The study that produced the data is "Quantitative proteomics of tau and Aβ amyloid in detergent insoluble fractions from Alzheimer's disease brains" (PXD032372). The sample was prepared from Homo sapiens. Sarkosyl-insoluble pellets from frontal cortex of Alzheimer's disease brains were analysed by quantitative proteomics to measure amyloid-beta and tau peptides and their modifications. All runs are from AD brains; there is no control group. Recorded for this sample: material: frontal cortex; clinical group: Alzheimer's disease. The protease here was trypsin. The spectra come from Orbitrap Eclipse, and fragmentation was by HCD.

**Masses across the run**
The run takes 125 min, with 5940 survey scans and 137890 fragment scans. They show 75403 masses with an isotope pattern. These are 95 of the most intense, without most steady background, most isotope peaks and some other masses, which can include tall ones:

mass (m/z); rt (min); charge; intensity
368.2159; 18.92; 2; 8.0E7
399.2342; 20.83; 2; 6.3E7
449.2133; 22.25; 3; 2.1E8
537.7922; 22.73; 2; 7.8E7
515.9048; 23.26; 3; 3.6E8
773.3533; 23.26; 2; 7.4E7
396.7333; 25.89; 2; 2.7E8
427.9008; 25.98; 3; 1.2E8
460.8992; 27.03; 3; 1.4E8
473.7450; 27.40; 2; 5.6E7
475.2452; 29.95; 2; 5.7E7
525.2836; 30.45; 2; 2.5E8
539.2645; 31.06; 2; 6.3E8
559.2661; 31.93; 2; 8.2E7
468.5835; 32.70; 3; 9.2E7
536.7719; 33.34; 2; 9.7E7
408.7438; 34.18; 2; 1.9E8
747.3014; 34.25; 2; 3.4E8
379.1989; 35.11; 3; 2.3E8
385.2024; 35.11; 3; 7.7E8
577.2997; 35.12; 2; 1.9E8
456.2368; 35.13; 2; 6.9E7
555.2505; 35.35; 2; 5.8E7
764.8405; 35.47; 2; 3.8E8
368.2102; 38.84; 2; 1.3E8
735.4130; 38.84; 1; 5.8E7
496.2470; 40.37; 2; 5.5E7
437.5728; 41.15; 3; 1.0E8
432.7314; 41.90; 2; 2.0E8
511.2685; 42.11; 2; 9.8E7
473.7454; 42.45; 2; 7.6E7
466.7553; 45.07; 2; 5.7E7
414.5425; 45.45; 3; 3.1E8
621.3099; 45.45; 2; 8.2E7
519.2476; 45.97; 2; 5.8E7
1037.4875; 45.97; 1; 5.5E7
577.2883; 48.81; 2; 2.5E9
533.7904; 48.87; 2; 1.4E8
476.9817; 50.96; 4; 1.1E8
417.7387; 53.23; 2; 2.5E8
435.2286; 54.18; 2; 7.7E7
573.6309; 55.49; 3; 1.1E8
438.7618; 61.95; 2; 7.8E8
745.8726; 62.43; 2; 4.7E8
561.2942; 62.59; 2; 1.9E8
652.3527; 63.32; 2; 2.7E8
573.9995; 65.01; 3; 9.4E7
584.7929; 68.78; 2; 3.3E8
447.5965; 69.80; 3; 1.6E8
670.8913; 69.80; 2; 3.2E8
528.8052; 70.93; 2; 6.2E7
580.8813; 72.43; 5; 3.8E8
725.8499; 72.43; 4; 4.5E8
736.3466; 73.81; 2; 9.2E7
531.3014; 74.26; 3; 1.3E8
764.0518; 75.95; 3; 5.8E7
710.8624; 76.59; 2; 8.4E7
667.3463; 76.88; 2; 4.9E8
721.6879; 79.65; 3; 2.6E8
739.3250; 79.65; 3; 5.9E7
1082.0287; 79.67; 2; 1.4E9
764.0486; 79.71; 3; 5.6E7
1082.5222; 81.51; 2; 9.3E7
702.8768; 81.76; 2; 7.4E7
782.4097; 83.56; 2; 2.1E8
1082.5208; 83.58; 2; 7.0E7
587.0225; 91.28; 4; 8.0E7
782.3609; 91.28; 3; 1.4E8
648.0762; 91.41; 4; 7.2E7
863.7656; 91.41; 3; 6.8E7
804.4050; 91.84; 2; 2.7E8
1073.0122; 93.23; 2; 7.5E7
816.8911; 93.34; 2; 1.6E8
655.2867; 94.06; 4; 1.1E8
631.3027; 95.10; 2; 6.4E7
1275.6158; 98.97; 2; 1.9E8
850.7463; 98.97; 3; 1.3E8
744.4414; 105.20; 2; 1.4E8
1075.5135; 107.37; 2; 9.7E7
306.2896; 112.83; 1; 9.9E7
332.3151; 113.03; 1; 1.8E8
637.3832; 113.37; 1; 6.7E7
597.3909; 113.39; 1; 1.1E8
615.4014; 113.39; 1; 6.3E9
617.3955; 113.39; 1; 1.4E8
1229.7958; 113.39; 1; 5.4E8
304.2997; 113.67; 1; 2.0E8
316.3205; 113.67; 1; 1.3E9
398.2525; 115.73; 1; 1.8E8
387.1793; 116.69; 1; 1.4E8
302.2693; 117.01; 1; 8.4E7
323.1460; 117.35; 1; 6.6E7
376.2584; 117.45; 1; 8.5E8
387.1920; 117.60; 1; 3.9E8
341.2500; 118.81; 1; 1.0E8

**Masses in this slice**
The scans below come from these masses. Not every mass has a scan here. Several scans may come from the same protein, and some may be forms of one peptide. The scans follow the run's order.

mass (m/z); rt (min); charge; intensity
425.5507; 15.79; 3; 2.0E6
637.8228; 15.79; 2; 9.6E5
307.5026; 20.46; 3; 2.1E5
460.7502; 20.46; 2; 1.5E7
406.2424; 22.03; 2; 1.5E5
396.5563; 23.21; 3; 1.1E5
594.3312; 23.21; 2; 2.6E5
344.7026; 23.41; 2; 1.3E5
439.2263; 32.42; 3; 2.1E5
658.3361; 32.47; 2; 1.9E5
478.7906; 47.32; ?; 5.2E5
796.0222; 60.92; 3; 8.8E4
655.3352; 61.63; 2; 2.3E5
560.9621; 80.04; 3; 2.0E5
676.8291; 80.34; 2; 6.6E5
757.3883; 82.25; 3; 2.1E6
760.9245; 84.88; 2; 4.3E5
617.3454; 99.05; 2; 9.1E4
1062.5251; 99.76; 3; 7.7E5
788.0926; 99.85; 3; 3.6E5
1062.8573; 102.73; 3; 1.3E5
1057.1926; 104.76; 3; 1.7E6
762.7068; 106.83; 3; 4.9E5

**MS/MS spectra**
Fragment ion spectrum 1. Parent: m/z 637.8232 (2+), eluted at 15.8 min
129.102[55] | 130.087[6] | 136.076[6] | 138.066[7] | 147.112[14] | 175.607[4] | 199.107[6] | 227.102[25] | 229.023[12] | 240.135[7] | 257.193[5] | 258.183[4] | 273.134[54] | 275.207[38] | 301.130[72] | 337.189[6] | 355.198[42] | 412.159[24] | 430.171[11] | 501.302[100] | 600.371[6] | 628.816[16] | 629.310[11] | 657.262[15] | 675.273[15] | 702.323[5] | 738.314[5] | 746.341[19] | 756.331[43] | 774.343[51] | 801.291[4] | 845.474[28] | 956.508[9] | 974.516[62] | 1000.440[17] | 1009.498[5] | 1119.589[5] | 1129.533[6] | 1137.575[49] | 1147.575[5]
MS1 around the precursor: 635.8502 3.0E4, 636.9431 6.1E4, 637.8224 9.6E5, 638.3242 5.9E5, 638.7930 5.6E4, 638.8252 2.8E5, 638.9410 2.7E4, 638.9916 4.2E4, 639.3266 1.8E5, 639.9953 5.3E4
Top candidate: HYEGSTVPEKK
Match confidence: very strong
Other candidates: none
Peaks accounted for:
- y(1)-H2O, 129.102
- y(1)-NH3, 130.087
- immonium Y, 136.076
- y(1), 147.112
- internal-PE-CO, 199.107
- internal-PE, 227.102
- y(2)-NH3, 258.183
- a(2), 273.134
- y(2), 275.207
- b(2), 301.130
- internal-PEK-H2O, 337.189
- internal-PEK, 355.198
- b(3)-H2O, 412.159
- b(3), 430.171
- y(4), 501.302
- y(5), 600.371
- parent-H2O 2+, 628.816
- parent-NH3 2+, 629.310
- b(6)-H2O, 657.262
- b(6), 675.273
- a(7), 746.341
- b(7)-H2O, 756.331
- b(7), 774.343
- y(8), 845.474
- y(9)-H2O, 956.508
- y(9), 974.516
- b(9), 1000.440
- y(10), 1137.575

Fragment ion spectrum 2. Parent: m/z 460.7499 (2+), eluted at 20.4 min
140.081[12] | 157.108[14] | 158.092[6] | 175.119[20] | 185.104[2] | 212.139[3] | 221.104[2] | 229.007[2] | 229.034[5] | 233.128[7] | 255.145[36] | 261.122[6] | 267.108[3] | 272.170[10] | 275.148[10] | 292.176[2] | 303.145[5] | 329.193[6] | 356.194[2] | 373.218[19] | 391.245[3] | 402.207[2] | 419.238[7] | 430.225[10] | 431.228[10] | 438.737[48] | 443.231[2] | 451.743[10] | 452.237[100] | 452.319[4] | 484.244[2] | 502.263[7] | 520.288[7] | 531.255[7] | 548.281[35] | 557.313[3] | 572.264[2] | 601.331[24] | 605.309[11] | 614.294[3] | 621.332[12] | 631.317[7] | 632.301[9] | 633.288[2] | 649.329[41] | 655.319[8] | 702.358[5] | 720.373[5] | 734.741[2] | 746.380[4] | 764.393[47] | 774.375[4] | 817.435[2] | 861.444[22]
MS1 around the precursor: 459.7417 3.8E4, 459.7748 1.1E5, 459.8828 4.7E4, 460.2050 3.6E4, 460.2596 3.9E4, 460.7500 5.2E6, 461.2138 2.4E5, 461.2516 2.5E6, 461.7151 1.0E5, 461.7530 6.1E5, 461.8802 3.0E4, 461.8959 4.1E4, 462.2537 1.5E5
Top candidate: RYVETPR
Match confidence: very strong
Other candidates: none
Peaks accounted for:
- y(1)-H2O, 157.108
- y(1)-NH3, 158.092
- y(1), 175.119
- y(2)-NH3, 255.145
- y(2), 272.170
- a(2), 292.176
- b(2)-NH3, 303.145
- y(3)-NH3, 356.194
- y(3), 373.218
- a(3), 391.245
- b(3), 419.238
- parent-H2O 2+, 451.743
- parent-NH3 2+, 452.237
- y(4)-H2O, 484.244
- y(4), 502.263
- a(4), 520.288
- b(4)-NH3, 531.255
- b(4), 548.281
- y(5), 601.331
- a(5), 621.332
- b(5)-H2O, 631.317
- b(5)-NH3, 632.301
- b(5), 649.329
- b(6), 746.380
- y(6), 764.393

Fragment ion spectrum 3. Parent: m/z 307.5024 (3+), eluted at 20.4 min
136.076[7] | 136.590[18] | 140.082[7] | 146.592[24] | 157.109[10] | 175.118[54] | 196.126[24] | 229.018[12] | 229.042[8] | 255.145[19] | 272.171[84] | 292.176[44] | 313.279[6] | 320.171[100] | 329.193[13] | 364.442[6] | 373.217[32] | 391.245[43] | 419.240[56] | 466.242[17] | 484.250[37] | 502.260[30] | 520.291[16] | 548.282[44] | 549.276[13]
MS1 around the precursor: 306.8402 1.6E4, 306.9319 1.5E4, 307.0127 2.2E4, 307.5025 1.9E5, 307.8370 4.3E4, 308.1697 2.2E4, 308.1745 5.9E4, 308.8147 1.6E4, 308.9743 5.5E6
Same neutral mass as scan 2, at another charge and at about the same time. Shared peaks include scan 2's b(3), b(4), y(1), y(2), y(3) and y(4).
Top candidate: RYVETPR
Match confidence: very strong
Other candidates: none
Peaks accounted for:
- immonium Y, 136.076
- y(2) 2+, 136.590
- y(1)-H2O, 157.109
- y(1), 175.118
- y(2)-NH3, 255.145
- y(2), 272.171
- a(2), 292.176
- b(2), 320.171
- y(3), 373.217
- a(3), 391.245
- b(3), 419.240
- y(4)-H2O, 484.250
- y(4), 502.260
- b(4), 548.282

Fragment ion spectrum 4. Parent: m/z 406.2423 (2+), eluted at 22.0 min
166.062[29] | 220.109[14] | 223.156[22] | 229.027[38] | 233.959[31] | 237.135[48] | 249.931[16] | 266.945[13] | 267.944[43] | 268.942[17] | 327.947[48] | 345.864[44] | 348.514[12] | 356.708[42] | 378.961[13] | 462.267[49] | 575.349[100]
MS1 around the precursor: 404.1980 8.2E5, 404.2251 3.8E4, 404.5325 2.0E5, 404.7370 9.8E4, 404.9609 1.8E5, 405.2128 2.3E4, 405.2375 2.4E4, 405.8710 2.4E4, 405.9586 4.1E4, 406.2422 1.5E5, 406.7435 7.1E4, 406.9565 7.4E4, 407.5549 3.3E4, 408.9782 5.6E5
Top candidate: VHISSVR[Methyl]
Match confidence: strong
Other candidates: none
Peaks accounted for:
- b(2), 237.135
- y(6) 2+, 356.708
- y(4), 462.267
- y(5), 575.349

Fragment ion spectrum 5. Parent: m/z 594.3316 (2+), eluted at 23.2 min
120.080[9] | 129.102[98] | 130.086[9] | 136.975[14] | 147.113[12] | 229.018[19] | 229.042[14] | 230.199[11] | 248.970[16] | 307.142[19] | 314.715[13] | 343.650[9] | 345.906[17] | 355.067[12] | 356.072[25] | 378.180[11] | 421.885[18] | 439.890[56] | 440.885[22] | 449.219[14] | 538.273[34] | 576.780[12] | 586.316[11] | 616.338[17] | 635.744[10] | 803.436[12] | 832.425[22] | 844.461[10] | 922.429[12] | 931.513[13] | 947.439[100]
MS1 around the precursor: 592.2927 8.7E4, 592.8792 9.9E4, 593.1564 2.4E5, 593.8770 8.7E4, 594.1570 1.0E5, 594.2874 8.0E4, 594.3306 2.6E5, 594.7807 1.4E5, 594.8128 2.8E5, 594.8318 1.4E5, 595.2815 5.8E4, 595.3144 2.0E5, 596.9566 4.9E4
Top candidate: KQQQLLAAC[Carbamidomethyl]K
Match confidence: strong
Other candidates: none
Peaks accounted for:
- y(1)-H2O, 129.102
- y(1)-NH3, 130.086
- y(1), 147.113
- y(2), 307.142
- y(3), 378.180
- y(4), 449.219
- y(7), 803.436
- y(8), 931.513

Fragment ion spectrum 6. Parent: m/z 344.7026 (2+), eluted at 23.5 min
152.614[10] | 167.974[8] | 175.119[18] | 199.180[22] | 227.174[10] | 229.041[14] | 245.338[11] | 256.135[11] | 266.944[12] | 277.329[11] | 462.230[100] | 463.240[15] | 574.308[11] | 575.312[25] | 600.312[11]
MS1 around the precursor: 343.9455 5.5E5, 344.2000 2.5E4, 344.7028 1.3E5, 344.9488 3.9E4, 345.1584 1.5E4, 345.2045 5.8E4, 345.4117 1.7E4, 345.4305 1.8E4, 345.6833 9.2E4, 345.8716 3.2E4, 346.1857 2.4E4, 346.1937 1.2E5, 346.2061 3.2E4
Top candidate: IINGKSG
Match confidence: weak
Other candidates: none
Peaks accounted for:
- a(2), 199.180
- b(2), 227.174
- y(5), 462.230
- y(6), 575.312

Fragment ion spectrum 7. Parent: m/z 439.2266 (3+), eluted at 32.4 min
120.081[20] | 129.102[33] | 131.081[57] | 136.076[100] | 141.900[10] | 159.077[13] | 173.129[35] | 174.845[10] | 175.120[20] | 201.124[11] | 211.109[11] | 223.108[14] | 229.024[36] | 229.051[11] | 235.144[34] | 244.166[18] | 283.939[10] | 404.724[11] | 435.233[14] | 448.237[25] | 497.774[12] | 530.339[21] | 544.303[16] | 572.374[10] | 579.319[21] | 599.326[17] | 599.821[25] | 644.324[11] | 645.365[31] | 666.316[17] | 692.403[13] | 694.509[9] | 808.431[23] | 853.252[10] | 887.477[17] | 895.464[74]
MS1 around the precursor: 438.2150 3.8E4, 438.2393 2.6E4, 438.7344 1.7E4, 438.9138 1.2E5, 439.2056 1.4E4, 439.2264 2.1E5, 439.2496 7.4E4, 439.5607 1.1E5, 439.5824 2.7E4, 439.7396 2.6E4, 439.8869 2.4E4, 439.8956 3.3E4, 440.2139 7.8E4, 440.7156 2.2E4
Top candidate: SAYVSYDVQKR
Match confidence: very strong
Other candidates: none
Peaks accounted for:
- a(2), 131.081
- immonium Y, 136.076
- b(2), 159.077
- y(1), 175.120
- y(6) 2+, 404.724
- y(7) 2+, 448.237
- y(8) 2+, 497.774
- y(4), 530.339
- y(5), 645.365
- y(6), 808.431
- y(7), 895.464

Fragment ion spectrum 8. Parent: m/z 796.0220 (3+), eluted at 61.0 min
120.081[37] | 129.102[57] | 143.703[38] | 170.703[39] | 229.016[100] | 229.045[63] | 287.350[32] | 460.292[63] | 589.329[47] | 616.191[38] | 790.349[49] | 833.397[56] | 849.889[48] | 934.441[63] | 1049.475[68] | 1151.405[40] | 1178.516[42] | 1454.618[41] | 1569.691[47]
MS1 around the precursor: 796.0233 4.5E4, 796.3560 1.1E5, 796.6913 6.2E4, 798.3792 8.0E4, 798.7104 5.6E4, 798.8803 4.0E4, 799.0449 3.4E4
Top candidate: QSTSADVKDFEEDTDEEATLR
Match confidence: strong
Other candidates: none
Peaks accounted for:
- immonium F, 120.081
- y(4), 460.292
- y(5), 589.329
- parent-NH3 3+, 790.349
- y(7), 833.397
- y(8), 934.441
- y(9), 1049.475
- y(10), 1178.516
- y(12), 1454.618

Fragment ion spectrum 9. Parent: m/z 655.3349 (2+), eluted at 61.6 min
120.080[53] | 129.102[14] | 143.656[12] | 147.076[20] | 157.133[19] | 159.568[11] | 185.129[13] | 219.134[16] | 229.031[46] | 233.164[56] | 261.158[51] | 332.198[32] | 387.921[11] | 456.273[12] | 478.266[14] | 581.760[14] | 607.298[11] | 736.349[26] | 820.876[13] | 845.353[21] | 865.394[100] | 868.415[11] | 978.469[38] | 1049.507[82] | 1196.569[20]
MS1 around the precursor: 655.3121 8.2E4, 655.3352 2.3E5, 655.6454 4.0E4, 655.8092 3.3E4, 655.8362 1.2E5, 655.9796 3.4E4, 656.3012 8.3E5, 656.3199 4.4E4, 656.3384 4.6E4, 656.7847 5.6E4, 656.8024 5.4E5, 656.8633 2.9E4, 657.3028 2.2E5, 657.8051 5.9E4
Top candidate: LFAIEEETTTR
Match confidence: very strong
Other candidates: none
Peaks accounted for:
- immonium F, 120.080
- internal-AI-CO, 157.133
- internal-AI, 185.129
- a(2), 233.164
- b(2), 261.158
- b(3), 332.198
- y(4), 478.266
- y(5), 607.298
- y(6), 736.349
- y(7), 865.394
- y(8), 978.469
- y(9), 1049.507
- y(10), 1196.569

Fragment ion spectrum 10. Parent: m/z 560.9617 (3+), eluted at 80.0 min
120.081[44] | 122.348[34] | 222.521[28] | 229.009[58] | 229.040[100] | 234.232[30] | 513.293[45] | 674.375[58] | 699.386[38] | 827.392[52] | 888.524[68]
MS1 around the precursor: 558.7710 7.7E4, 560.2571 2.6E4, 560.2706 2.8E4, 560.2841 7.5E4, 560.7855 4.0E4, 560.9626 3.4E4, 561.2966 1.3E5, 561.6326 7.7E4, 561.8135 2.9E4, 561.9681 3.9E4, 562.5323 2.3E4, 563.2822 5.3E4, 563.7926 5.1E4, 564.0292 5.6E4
Top candidate: EGPC[Carbamidomethyl]LVHTITGDLLR
Match confidence: strong
Other candidates: none
Peaks accounted for:
- y(9) 2+, 513.293
- y(6), 674.375
- y(12) 2+, 699.386
- y(8), 888.524

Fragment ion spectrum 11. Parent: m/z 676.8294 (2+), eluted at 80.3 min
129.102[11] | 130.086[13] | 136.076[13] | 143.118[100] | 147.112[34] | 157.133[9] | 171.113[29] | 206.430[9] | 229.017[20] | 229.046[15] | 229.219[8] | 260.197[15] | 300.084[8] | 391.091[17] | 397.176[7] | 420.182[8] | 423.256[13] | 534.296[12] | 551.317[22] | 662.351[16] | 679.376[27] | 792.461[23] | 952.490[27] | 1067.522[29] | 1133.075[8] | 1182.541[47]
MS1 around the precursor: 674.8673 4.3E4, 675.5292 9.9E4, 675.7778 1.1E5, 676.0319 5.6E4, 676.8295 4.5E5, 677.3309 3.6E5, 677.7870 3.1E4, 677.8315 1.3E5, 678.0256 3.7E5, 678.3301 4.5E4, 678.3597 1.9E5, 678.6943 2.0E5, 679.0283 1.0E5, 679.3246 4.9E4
Top candidate: GLDDC[Carbamidomethyl]LQQYIK
Match confidence: very strong
Other candidates: none
Peaks accounted for:
- y(1)-H2O, 129.102
- y(1)-NH3, 130.086
- immonium Y, 136.076
- a(2), 143.118
- y(1), 147.112
- b(2), 171.113
- y(2), 260.197
- internal-DDC[Carbamidomethyl], 391.091
- y(3), 423.256
- y(4)-NH3, 534.296
- y(4), 551.317
- y(5)-NH3, 662.351
- y(5), 679.376
- y(6), 792.461
- y(7), 952.490
- y(8), 1067.522
- y(9), 1182.541

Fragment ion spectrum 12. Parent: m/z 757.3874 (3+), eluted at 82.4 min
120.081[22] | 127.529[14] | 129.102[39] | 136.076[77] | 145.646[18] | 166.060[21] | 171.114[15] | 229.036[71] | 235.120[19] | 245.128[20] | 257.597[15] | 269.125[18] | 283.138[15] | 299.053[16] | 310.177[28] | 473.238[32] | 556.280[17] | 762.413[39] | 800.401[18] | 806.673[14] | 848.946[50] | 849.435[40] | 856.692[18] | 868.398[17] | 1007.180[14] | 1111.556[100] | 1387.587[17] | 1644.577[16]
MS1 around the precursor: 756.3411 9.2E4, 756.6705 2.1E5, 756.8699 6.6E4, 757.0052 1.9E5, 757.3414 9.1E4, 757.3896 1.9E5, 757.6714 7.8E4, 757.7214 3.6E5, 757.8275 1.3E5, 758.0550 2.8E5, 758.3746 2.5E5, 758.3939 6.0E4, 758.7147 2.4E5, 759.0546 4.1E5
Top candidate: IGSTTNPFLDIPHDPNAAVYK
Match confidence: strong
Other candidates: none
Peaks accounted for:
- immonium F, 120.081
- y(1)-H2O, 129.102
- immonium Y, 136.076
- b(2), 171.114
- internal-PH, 235.120
- internal-PF, 245.128
- y(2), 310.177
- internal-PFLD, 473.238
- y(10) 2+, 556.280
- y(7), 762.413
- y(14) 2+, 800.401
- y(15) 2+, 848.946
- y(10), 1111.556

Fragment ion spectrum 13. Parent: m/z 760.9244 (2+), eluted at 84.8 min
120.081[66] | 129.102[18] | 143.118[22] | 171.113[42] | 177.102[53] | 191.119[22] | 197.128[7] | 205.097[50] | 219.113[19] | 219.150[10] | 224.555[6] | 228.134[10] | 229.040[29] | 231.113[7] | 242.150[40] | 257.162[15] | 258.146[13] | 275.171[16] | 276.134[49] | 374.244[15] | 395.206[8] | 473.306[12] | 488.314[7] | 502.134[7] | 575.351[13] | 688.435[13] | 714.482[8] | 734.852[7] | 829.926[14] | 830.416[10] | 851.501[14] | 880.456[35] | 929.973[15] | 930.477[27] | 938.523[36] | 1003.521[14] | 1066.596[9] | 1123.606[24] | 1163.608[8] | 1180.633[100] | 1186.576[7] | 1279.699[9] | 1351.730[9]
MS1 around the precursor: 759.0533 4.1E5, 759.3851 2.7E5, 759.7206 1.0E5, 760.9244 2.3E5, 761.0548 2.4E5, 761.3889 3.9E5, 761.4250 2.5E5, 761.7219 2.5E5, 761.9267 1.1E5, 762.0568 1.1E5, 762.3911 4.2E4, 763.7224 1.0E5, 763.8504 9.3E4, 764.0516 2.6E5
Top candidate: VAAVGGQSYLSSILR
Match confidence: very strong
Other candidates: none
Peaks accounted for:
- a(2), 143.118
- b(2), 171.113
- internal-AVG, 228.134
- b(3), 242.150
- y(4), 488.314
- y(5), 575.351
- y(6), 688.435
- y(7), 851.501
- y(8), 938.523
- y(9), 1066.596
- y(10), 1123.606
- y(11)-NH3, 1163.608
- y(11), 1180.633
- y(12), 1279.699

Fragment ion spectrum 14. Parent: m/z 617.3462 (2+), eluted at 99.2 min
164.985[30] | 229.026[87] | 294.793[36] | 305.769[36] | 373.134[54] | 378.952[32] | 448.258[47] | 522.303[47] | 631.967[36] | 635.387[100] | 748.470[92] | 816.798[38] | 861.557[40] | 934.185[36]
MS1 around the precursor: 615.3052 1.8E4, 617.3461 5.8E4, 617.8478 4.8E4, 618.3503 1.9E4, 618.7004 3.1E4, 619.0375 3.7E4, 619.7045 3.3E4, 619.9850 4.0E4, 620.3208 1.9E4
Top candidate: ENELIISFLR
Match confidence: strong
Other candidates: none
Peaks accounted for:
- b(3), 373.134
- y(4), 522.303
- y(5), 635.387
- y(6), 748.470
- y(7), 861.557

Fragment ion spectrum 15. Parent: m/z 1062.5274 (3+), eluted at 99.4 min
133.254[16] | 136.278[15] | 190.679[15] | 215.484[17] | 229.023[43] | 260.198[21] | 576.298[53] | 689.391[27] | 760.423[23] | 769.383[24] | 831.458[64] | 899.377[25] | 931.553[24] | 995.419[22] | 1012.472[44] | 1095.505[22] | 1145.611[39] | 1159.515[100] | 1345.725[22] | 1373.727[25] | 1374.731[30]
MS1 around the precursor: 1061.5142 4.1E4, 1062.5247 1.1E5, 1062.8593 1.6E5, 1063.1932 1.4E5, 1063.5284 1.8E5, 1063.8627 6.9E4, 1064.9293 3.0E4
Top candidate: RSYSSSSGSLM[Oxidation]PSLENLDLSQVAAISNDLK
Match confidence: strong
Other candidates: none
Peaks accounted for:
- y(2), 260.198
- y(5), 576.298
- y(6), 689.391
- y(7), 760.423
- y(8), 831.458
- b(9), 899.377
- b(10), 1012.472
- b(11)-CH4SO, 1095.505
- y(11), 1145.611
- b(11), 1159.515
- y(13), 1373.727
- y(13) M+1, 1374.731

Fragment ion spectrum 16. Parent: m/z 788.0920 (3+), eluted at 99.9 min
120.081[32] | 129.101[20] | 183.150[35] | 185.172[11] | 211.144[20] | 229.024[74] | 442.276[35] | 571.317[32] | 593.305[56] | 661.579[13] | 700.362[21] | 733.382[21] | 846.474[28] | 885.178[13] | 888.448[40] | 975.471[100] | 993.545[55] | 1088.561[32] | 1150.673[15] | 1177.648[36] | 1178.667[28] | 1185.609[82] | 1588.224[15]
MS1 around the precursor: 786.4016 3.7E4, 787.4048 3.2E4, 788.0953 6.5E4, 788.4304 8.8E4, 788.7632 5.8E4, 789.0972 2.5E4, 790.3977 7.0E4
Top candidate: AKYEQLLFLAPLSTSEEPLGR
Match confidence: very strong
Other candidates: none
Peaks accounted for:
- immonium F, 120.081
- internal-PL-CO, 183.150
- internal-PL, 211.144
- y(4), 442.276
- y(5), 571.317
- y(11) 2+, 593.305
- y(6), 700.362
- b(6), 733.382
- b(7), 846.474
- y(8), 888.448
- y(9), 975.471
- b(8), 993.545
- y(10), 1088.561
- b(10), 1177.648
- y(11), 1185.609

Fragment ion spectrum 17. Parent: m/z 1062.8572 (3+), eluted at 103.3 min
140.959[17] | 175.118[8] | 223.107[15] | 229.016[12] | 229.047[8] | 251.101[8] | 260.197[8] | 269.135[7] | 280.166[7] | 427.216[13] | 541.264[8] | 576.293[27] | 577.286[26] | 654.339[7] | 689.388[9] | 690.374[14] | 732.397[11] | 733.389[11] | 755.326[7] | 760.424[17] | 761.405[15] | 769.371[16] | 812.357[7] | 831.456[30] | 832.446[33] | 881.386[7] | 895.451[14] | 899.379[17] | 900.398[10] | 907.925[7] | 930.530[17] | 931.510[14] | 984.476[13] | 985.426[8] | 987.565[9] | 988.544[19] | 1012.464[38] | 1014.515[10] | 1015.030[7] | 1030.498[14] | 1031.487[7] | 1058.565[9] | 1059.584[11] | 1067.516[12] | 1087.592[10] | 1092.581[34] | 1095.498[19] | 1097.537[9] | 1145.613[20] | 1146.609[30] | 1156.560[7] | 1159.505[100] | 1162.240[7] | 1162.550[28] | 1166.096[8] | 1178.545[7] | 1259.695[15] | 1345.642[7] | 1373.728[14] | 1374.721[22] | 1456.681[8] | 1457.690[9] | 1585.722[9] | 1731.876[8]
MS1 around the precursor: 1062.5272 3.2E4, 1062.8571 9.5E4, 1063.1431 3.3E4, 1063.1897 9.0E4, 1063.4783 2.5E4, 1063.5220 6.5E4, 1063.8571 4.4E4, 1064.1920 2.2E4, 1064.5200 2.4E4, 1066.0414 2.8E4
Relative to scan 15, this peptide measures about 0.99 Da heavier. Shared peaks include that scan's b(9), b(10), b(11) and y(2). Shifted by that mass: that scan's y(5) to 577.286, y(6) to 690.374, y(7) to 761.405, y(8) to 832.446, y(11) to 1146.609.
Top candidate: RSYSSSSGSLM[Oxidation]PSLENLDLSQVAAISN[Deamidated]DLK
Match confidence: moderate
Other candidates: RSYSSSSGSLM[Oxidation]PSLENLDLSQ[Deamidated]VAAISNDLK (very weak)
Localization is not certain.
Fragments explained for the first candidate:
- internal-SY-CO, 223.107
- internal-SY, 251.101
- y(2), 260.197
- internal-PSLEN, 541.264
- y(5), 577.286
- y(6), 690.374
- b(7), 755.326
- y(7), 761.405
- b(8), 812.357
- y(8), 832.446
- b(9)-H2O, 881.386
- b(9), 899.379
- y(9), 931.510
- a(10), 984.476
- b(10), 1012.464
- y(19) 2+, 1014.515
- y(10), 1059.584
- y(11), 1146.609
- b(11), 1159.505
- y(12), 1259.695
- y(13), 1374.721
- b(14), 1456.681
- b(14) M+1, 1457.690
- b(15), 1585.722

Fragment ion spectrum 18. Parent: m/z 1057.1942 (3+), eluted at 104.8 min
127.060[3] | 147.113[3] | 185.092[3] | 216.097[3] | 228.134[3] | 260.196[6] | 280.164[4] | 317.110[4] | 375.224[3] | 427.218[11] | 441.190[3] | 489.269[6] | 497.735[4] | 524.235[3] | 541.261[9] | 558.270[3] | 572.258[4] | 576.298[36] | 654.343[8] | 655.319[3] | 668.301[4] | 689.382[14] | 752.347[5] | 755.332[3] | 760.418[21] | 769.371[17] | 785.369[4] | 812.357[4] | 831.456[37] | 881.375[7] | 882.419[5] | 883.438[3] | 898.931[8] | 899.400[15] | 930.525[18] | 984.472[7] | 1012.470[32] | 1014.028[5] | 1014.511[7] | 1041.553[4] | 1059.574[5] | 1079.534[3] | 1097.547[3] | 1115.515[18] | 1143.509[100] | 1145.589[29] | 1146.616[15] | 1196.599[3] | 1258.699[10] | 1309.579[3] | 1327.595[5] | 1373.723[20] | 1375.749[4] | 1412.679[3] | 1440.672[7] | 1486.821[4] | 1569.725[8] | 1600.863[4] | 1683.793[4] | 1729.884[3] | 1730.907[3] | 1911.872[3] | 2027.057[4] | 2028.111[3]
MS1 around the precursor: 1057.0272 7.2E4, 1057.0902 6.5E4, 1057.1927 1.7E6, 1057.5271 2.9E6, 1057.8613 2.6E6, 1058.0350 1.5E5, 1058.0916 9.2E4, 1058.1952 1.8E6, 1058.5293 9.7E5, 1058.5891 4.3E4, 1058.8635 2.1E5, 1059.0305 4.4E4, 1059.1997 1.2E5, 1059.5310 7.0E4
Against scan 15, this peptide measures about 16.00 Da lighter. Shared peaks include scan 15's b(10), y(2), y(5), y(6), y(7), y(8) and y(13). Shifted by that mass: that scan's b(11) to 1143.509.
Top candidate: RSYSSSSGSLMPSLENLDLSQVAAISNDLK
Match confidence: very strong
Other candidates: none
Peaks accounted for:
- y(1), 147.113
- internal-PS, 185.092
- internal-SQ, 216.097
- internal-NL, 228.134
- y(2), 260.196
- internal-SND, 317.110
- y(3), 375.224
- internal-PSLE, 427.218
- b(9)-H2O 2+, 441.190
- y(4), 489.269
- b(10)-H2O 2+, 497.735
- internal-PSLEN, 541.261
- b(11) 2+, 572.258
- y(5), 576.298
- internal-PSLENL, 654.343
- b(6), 668.301
- y(6), 689.382
- b(7), 755.332
- y(7), 760.418
- b(15) 2+, 785.369
- b(8), 812.357
- y(8), 831.456
- b(9)-H2O, 881.375
- b(17) 2+, 898.931
- y(9), 930.525
- a(10), 984.472
- b(10), 1012.470
- y(19) 2+, 1014.028
- y(10)-NH3, 1041.553
- a(11), 1115.515
- b(11), 1143.509
- y(12), 1258.699
- b(13)-H2O, 1309.579
- b(13), 1327.595
- y(13), 1373.723
- a(14), 1412.679
- b(14), 1440.672
- y(14), 1486.821
- b(15), 1569.725
- y(15), 1600.863
- y(16), 1729.884
- b(18), 1911.872
- y(19), 2027.057

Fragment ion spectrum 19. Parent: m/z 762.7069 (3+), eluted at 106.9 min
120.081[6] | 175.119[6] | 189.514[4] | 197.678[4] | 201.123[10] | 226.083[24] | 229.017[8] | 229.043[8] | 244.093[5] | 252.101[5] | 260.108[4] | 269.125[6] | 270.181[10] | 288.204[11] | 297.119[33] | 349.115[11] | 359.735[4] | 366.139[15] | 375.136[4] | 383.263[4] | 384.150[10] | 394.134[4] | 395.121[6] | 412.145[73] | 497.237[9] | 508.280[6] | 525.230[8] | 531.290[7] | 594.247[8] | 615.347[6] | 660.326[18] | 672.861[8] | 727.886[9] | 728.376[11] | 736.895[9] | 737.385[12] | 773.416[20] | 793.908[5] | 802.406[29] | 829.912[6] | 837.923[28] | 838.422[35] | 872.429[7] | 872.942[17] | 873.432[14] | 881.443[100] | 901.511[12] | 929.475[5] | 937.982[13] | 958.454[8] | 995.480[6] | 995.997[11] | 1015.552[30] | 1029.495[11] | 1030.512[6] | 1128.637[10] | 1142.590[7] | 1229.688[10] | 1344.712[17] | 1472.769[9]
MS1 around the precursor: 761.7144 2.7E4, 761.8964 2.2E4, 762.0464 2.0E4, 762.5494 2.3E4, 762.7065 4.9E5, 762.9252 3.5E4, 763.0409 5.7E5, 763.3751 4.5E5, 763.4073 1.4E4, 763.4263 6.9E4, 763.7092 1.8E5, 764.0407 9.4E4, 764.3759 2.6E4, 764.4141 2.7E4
Top candidate: [Gln->pyro-Glu]-QNADISAMQDTINKLENELR
Match confidence: very strong
Other candidates: none
Peaks accounted for:
- y(1), 175.119
- internal-IS, 201.123
- b(2), 226.083
- internal-QD, 244.093
- internal-MQ, 260.108
- a(3), 269.125
- y(2), 288.204
- b(3), 297.119
- internal-MQD, 375.136
- a(4), 384.150
- b(4)-H2O, 394.134
- b(4)-NH3, 395.121
- b(4), 412.145
- a(5), 497.237
- y(8) 2+, 508.280
- b(5), 525.230
- y(4), 531.290
- b(6)-H2O, 594.247
- y(10) 2+, 615.347
- y(5), 660.326
- y(11) 2+, 672.861
- y(12)-H2O 2+, 727.886
- y(12)-NH3 2+, 728.376
- y(12) 2+, 736.895
- y(6), 773.416
- y(13) 2+, 802.406
- y(14) 2+, 837.923
- y(14) 2+ M+1, 838.422
- y(15)-H2O 2+, 872.429
- y(15)-NH3 2+, 872.942
- y(15) 2+, 881.443
- y(7), 901.511
- y(16)-NH3 2+, 929.475
- y(16) 2+, 937.982
- y(8), 1015.552
- y(9), 1128.637
- y(10), 1229.688
- y(11), 1344.712
- y(12), 1472.769

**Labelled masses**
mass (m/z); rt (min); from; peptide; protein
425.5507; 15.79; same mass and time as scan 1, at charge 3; HYEGSTVPEKK; HP
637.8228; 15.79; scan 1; HYEGSTVPEKK; HP
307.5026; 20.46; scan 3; RYVETPR; NEFL
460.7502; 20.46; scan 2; RYVETPR; NEFL
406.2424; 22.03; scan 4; VHISSVR[Methyl]; NEFL
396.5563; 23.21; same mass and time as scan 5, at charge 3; KQQQLLAAC[Carbamidomethyl]K; AGAP2
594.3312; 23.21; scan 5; KQQQLLAAC[Carbamidomethyl]K; AGAP2
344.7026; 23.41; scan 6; IINGKSG (only a guess); ZC3HAV1, if the peptide is right
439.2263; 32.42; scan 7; SAYVSYDVQKR; TMEM106B
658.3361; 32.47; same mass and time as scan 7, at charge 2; SAYVSYDVQKR; TMEM106B
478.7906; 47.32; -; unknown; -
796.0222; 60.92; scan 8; QSTSADVKDFEEDTDEEATLR; PABPC1L2A
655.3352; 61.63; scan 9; LFAIEEETTTR; TBK1
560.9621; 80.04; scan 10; EGPC[Carbamidomethyl]LVHTITGDLLR; NBEA
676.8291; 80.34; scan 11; GLDDC[Carbamidomethyl]LQQYIK; CNKSR2
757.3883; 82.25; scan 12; IGSTTNPFLDIPHDPNAAVYK; PSD3
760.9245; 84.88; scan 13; VAAVGGQSYLSSILR; PACS1
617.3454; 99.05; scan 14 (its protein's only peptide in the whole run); ENELIISFLR; TBC1D1 (rests on one peptide)
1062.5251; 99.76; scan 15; RSYSSSSGSLM[Oxidation]PSLENLDLSQVAAISNDLK; NEFL
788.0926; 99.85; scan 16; AKYEQLLFLAPLSTSEEPLGR; AGAP2
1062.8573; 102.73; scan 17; RSYSSSSGSLM[Oxidation]PSLENLDLSQVAAISN[Deamidated]DLK (site uncertain); NEFL
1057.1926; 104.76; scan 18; RSYSSSSGSLMPSLENLDLSQVAAISNDLK; NEFL
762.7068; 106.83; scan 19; [Gln->pyro-Glu]-QNADISAMQDTINKLENELR; NEFL

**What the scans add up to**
- Scans 2, 3, 4, 15, 17, 18 and 19: 4 peptides of Neurofilament light polypeptide (NEFL, P07196). These scans cover residues 17-30, 55-84 and 340-359 of its 543 residues.
- Scans 5 and 16: 2 peptides of Arf-GAP with GTPase, ANK repeat and PH domain-containing protein 2 (AGAP2, Q99490). These scans cover residues 571-580 and 1036-1056 of its 1192 residues.